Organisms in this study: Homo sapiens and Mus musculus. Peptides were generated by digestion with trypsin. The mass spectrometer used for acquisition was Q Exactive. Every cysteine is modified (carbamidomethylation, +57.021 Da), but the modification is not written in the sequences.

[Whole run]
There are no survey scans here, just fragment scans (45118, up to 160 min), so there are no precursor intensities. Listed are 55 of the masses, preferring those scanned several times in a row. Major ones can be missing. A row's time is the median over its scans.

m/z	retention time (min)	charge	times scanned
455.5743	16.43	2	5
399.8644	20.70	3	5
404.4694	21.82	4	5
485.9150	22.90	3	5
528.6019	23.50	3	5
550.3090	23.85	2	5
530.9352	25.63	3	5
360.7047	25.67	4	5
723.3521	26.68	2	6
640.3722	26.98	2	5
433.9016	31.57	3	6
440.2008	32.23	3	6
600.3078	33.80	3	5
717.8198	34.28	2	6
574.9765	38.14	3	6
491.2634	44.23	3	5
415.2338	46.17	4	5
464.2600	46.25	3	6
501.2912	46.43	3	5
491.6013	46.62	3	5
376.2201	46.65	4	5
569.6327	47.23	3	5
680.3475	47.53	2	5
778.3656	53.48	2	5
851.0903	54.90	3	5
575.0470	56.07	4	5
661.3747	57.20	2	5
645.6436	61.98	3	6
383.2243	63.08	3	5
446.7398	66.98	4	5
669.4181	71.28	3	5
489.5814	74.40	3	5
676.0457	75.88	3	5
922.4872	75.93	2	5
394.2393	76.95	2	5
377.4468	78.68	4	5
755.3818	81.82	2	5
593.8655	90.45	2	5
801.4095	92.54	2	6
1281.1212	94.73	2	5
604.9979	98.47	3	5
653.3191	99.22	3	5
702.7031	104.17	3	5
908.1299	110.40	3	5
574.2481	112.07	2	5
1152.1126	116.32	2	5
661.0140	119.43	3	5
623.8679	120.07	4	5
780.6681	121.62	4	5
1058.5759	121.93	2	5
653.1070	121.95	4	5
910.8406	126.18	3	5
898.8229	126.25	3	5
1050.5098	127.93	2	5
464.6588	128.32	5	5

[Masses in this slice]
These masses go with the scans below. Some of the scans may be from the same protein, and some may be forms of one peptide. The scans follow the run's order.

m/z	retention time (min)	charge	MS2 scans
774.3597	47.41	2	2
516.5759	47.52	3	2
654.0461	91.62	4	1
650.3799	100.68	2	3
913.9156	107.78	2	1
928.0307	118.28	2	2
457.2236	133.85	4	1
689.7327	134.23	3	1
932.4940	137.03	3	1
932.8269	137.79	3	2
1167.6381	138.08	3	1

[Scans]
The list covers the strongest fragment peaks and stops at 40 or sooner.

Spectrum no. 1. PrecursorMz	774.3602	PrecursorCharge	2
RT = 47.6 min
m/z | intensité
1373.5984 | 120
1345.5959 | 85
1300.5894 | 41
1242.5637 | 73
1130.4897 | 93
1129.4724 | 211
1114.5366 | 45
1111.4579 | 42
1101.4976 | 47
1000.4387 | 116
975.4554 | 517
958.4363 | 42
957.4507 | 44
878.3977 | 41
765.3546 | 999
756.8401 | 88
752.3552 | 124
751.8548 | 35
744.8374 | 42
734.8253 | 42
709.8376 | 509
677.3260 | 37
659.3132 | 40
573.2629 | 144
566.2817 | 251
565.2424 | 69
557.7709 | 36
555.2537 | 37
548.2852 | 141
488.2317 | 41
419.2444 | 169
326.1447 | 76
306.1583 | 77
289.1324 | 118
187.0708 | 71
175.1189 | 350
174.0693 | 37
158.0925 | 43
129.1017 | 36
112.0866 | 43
Assignments:
112.09	immonium R-NH3
158.09	y1-NH3
175.12	y1
187.07	int(GE)
289.13	y2-NH3
306.16	y2
419.24	y3
488.23	y8^2
548.29	y4
555.25	b5-H2O
557.77	y9-NH3^2
565.24	b10^2
566.28	y9^2
573.26	b5
659.31	y11^2
677.33	y5
709.84	y12^2
765.35	parent-H2O^2
878.40	y7
957.45	y8-H2O
958.44	y8-NH3
975.46	y8
1000.44	b9
1111.46	b10-H2O
1114.54	y9-NH3
1129.47	b10
1242.56	b11
1300.59	y11-NH3
1345.60	a12
1373.60	b12
Call: ETGERPSNEEIMR
Reliability: near certain, 99%
Protein: Mitochondrial proton/calcium exchanger protein (LETM1, O95202)

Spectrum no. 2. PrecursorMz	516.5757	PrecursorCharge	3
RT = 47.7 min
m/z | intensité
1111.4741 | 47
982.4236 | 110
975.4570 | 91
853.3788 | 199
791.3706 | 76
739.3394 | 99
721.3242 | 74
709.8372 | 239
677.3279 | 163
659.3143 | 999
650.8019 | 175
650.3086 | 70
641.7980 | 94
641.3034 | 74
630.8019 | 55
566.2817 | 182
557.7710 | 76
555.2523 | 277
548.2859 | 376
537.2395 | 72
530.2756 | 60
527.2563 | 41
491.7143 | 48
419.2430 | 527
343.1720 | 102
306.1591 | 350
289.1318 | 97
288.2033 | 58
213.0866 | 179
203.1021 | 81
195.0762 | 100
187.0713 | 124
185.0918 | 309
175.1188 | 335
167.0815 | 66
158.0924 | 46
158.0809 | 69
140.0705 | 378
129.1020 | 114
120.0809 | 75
Same neutral mass as scan 1, in a different charge state and at about the same time. The peaks in common include scan 1's y2, y3, y4, y5, y8, y9^2, y11^2 and y12^2.
Assignments:
158.09	y1-NH3
167.08	int(PS-H2O)
175.12	y1
185.09	int(PS)
187.07	int(GE)
203.10	a2
213.09	b2-H2O
289.13	y2-NH3
306.16	y2
343.17	int(GER)
419.24	y3
491.71	b9-H2O^2
530.28	y4-H2O
548.29	y4
555.25	b5-H2O
557.77	y9-NH3^2
566.28	y9^2
630.80	y10^2
650.31	y11-H2O^2
650.80	y11-NH3^2
659.31	y11^2
677.33	y5
709.84	y12^2
739.34	b7-H2O
791.37	y6
853.38	b8-H2O
975.46	y8
982.42	b9-H2O
1111.47	b10-H2O
Call: ETGERPSNEEIMR
Reliability: near certain, 99%
Protein: Mitochondrial proton/calcium exchanger protein (LETM1, O95202)

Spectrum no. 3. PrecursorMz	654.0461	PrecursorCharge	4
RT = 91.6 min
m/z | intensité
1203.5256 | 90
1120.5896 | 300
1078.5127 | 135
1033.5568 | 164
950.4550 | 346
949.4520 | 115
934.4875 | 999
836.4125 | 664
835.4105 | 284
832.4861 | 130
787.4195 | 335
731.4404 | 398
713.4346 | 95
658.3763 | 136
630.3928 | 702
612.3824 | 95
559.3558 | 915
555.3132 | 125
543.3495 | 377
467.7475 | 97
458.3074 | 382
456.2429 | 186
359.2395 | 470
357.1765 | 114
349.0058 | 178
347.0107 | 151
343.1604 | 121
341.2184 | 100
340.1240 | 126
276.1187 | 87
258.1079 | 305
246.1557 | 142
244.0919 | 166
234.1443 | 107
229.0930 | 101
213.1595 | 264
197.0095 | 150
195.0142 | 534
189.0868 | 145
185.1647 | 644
Assignments: none
Call: none found

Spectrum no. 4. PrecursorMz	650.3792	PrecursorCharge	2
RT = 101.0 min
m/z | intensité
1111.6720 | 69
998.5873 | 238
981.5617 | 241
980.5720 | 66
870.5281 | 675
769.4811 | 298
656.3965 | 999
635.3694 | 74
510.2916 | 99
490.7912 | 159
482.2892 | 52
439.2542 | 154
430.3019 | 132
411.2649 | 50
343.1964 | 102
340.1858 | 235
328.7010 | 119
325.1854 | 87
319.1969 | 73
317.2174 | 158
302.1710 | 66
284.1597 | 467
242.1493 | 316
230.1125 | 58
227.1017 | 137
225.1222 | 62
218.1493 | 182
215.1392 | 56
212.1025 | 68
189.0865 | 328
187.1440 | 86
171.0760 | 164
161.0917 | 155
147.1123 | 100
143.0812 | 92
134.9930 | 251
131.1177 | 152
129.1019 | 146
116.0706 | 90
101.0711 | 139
Assignments:
101.07	immonium Q
129.10	y1-H2O
147.11	y1
161.09	a2
171.08	b2-H2O
187.14	int(TL-CO)
189.09	b2
212.10	int(QT-H2O)
215.14	int(TL)
218.15	y2
227.10	int(PE)
230.11	int(QT)
242.15	int(LQ)
284.16	b3-H2O
302.17	b3
317.22	y3
325.19	int(TLQ-H2O)
328.70	y6^2
340.19	int(LPE)
343.20	int(TLQ)
430.30	y4
439.25	int(PEIV)
490.79	y9-H2O^2
510.29	int(PEIVA)
656.40	y6
769.48	y7
870.53	y8
980.57	y9-H2O
981.56	y9-NH3
998.59	y9
1111.67	y10
Call: STLQTLPEIVAK
Reliability: near certain, 99%
Protein: Mitochondrial proton/calcium exchanger protein (LETM1, O95202)

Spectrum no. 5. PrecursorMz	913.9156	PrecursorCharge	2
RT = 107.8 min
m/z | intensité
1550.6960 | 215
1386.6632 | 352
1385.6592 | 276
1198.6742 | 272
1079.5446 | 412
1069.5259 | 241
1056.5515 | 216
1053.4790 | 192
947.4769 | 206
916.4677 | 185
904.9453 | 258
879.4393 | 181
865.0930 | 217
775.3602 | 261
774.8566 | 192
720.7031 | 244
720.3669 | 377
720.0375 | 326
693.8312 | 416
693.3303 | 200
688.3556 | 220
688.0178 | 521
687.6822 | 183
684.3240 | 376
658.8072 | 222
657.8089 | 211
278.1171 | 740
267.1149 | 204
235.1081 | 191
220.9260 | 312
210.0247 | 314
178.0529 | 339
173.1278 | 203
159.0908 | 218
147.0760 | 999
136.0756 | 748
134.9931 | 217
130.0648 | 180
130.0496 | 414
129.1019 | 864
Assignments: none
Call: no reliable match

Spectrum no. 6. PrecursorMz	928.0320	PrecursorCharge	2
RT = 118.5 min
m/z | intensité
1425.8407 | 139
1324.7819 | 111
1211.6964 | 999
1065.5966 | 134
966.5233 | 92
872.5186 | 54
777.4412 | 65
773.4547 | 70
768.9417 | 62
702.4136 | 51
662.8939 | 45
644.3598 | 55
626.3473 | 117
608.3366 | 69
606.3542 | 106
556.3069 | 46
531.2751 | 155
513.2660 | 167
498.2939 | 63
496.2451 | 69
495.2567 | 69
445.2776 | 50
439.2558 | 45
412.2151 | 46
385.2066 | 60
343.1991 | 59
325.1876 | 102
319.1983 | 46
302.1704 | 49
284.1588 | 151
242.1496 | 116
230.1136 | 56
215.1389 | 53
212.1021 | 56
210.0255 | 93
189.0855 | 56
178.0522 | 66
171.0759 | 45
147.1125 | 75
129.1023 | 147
Compared with scan 4, this peptide measures about 555.31 Da heavier. Recurring here: that scan's b2, b3 and y1. Shifted by that mass, divided by the ion's charge: scan 4's y2 to 773.45 (y7 here), y3 to 872.52 (y8 here), y6 to 1211.70 (y11 here), y6^2 to 606.35 (y11^2 here), y7 to 1324.78 (y12 here).
Assignments:
129.10	y1-H2O
147.11	y1
171.08	b2-H2O
189.09	b2
212.10	int(QT-H2O)
215.14	int(TL)
230.11	int(QT)
242.15	int(LQ)
284.16	b3-H2O
302.17	b3
325.19	int(TLQ-H2O)
343.20	int(TLQ)
412.22	b4-H2O
439.26	int(PEIV)
445.28	y4
513.27	b5-H2O
531.28	b5
556.31	y5-H2O
606.35	y11^2
626.35	b6-H2O
644.36	b6
662.89	y12^2
702.41	y6
773.45	y7
777.44	y14^2
872.52	y8
1211.70	y11
1324.78	y12
1425.84	y13
Call: STLQTLPEIVAKEAQVK
Reliability: near certain, 99%
Protein: Mitochondrial proton/calcium exchanger protein (LETM1, O95202)

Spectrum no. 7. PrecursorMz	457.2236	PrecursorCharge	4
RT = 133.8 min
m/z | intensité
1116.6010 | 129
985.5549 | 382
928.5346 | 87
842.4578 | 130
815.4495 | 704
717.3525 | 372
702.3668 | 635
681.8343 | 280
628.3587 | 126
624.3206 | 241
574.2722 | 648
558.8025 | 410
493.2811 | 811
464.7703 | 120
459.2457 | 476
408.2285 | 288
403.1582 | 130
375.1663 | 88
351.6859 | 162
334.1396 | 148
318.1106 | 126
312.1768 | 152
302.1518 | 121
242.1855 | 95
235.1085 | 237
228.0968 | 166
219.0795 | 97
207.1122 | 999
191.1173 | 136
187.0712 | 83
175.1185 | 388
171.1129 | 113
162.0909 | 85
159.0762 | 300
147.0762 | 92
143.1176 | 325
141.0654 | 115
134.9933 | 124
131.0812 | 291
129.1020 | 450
Assignments:
131.08	a2
141.07	b2-H2O
143.12	int(GI-CO)
159.08	b2
171.11	int(GI)
175.12	y1
187.07	int(AD)
207.11	int(SF-CO)
228.10	b3-H2O
235.11	int(SF)
242.19	int(LK)
302.15	int(MGI)
312.18	y2
318.11	int(ADM)
334.14	int(FAD)
351.69	y5^2
375.17	b4-H2O
408.23	y6^2
459.25	y3
464.77	y7^2
493.28	y8^2
558.80	y9^2
574.27	y4
624.32	y10^2
681.83	y11^2
702.37	y5
717.35	y12^2
815.45	y6
928.53	y7
985.55	y8
1116.60	y9
Call: ASSFADMMGILKDFHR
Reliability: near certain, 99%
Protein: Mitochondrial fission regulator 1-like (MTFR1L, Q9H019)

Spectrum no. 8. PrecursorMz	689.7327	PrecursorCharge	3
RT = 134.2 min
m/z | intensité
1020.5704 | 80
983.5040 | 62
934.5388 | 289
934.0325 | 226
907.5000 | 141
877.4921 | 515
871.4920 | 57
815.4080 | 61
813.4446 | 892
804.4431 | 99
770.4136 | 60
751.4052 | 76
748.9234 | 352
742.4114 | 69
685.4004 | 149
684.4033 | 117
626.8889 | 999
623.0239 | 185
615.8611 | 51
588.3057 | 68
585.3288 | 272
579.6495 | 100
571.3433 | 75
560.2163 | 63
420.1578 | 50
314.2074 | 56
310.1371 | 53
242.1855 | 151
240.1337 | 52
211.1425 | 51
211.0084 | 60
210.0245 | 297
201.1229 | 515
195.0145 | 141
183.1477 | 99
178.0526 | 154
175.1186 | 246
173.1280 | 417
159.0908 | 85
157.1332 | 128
Assignments:
173.13	a2
175.12	y1
201.12	b2
242.19	int(LK)
314.21	b3
571.34	b5
585.33	y15^3
623.02	y16^3
626.89	y11^2
684.40	y12^2
748.92	y13^2
804.44	y14-H2O^2
813.44	y14^2
815.41	b7
877.49	y15^2
934.03	y16^2
934.54	y16^2 isotope
983.50	b9
Call: SLLKEEDPAVLISEVLRR
Reliability: very likely, 90%
Protein: Mitochondrial fission regulator 1-like (MTFR1L, Q9H019)

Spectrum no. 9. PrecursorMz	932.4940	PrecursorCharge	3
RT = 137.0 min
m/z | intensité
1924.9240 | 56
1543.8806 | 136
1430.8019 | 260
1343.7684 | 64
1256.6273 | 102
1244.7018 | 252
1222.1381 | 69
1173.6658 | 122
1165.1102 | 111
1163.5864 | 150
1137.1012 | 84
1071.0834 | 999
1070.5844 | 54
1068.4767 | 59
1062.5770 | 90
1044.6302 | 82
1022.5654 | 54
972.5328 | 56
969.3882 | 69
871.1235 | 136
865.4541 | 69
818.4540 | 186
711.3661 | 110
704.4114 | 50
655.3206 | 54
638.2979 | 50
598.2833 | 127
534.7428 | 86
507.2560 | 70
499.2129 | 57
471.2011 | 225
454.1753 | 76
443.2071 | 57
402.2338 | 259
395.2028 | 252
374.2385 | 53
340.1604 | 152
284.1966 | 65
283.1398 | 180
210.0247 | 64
Assignments:
283.14	int(PAN)
340.16	int(PANG)
374.24	y3
471.20	int(PANGM)
499.21	int(PTGEN)
507.26	b6-NH3
598.28	int(PTGENV)
638.30	b7-NH3
655.32	b7
704.41	y6
818.45	y7
871.12	y25^3
1022.57	y19^2
1044.63	y9
1062.58	y20-NH3^2
1071.08	y20^2
1165.11	y22^2
1173.67	y10
1222.14	y23^2
1244.70	y11
1343.77	y12
1430.80	y13
1543.88	y14
Call: LAPANGMPTGENVISVAELINAMKQVK
Reliability: near certain, 99%
Protein: Mitochondrial proton/calcium exchanger protein (LETM1, O95202)

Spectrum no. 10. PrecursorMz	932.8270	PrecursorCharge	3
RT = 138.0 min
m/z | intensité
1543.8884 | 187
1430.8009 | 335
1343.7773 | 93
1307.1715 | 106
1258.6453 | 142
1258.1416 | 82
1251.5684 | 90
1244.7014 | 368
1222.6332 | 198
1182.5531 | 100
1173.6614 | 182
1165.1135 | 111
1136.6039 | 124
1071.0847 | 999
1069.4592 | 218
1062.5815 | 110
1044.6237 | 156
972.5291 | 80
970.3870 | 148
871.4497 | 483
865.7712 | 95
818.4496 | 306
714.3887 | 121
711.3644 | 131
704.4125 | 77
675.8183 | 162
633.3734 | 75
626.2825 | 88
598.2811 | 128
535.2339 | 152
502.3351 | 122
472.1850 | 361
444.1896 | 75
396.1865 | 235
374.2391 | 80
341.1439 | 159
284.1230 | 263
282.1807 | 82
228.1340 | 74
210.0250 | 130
Compared with scan 9, this peptide measures about 1.00 Da heavier. Recurring here: scan 9's y9, y10, y11, y12, y13, y14, y20^2 and y22^2. Moved by the same mass, divided by the ion's charge: that scan's y23^2 to 1222.63, y25^3 to 871.45.
Assignments:
228.13	int(IN)
282.18	b3
284.12	int(PAN[+0.9840])
341.14	int(PAN[+0.9840]G)
374.24	y3
472.19	int(PAN[+0.9840]GM)
502.34	y4
598.28	int(PTGENV)
633.37	y5
704.41	y6
818.45	y7
871.45	y25^3
1044.62	y9
1062.58	y20-NH3^2
1071.08	y20^2
1136.60	y21^2
1165.11	y22^2
1173.66	y10
1222.63	y23^2
1244.70	y11
1258.14	y24^2
1258.65	y24^2 isotope
1343.78	y12
1430.80	y13
1543.89	y14
Call: LAPAN[+0.9840]GMPTGENVISVAELINAMKQVK
Reliability: near certain, 98%
Protein: Mitochondrial proton/calcium exchanger protein (LETM1, O95202)

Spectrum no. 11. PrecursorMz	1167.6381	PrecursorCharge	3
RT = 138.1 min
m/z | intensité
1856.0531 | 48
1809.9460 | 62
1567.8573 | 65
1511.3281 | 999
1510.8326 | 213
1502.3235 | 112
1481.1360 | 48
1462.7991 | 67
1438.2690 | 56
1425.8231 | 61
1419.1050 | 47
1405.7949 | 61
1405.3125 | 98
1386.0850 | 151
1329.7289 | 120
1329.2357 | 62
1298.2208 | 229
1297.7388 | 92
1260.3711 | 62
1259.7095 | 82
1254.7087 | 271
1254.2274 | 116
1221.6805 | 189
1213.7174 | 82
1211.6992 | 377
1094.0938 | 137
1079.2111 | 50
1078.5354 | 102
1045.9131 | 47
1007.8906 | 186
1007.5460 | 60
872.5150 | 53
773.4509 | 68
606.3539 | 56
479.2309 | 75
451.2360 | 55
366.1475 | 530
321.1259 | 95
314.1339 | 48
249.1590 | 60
Assignments:
314.13	int(PDT)
366.15	b3
451.24	a4
479.23	b4
606.35	y11^2
773.45	y7
872.52	y8
1211.70	y11
1254.71	y23^2
1298.22	y24^2
1425.82	y13
1462.80	y27^2
1502.32	y28-H2O^2
1511.33	y28^2
1567.86	y29^2
1856.05	y17
Call: AMYLPDTLSPADQLKSTLQ[+0.9840]TLPEIVAKEAQVK isolated at M+1
Reliability: likely, 70%
Also possible: AMYLPDTLSPADQ[+0.9840]LKSTLQTLPEIVAKEAQVK isolated at M+1, long shot, 15%; anything else, long shot, 15%
Protein: Mitochondrial proton/calcium exchanger protein (LETM1, O95202)

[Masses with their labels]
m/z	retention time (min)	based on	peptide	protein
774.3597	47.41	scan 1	ETGERPSNEEIMR	LETM1
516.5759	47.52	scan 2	ETGERPSNEEIMR	LETM1
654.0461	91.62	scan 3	unknown	-
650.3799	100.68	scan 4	STLQTLPEIVAK	LETM1
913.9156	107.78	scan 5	unknown	-
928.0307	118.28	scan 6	STLQTLPEIVAKEAQVK	LETM1
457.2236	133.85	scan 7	ASSFADMMGILKDFHR	MTFR1L
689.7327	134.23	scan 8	SLLKEEDPAVLISEVLRR	MTFR1L
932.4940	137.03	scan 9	LAPANGMPTGENVISVAELINAMKQVK	LETM1
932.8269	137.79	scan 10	LAPAN[+0.9840]GMPTGENVISVAELINAMKQVK	LETM1
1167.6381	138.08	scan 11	AMYLPDTLSPADQLKSTLQ[+0.9840]TLPEIVAKEAQVK isolated at M+1 (uncertain)	LETM1

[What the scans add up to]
- Scans 1, 2, 4, 6, 9, 10 and 11: 5 peptides of Mitochondrial proton/calcium exchanger protein (LETM1, O95202). These scans cover residues 295-307, 420-451 and 635-661 of its 739 residues.
- Scans 7 and 8: 2 peptides of Mitochondrial fission regulator 1-like (MTFR1L, Q9H019). These scans cover residues 236-251 and 261-278 of its 292 residues.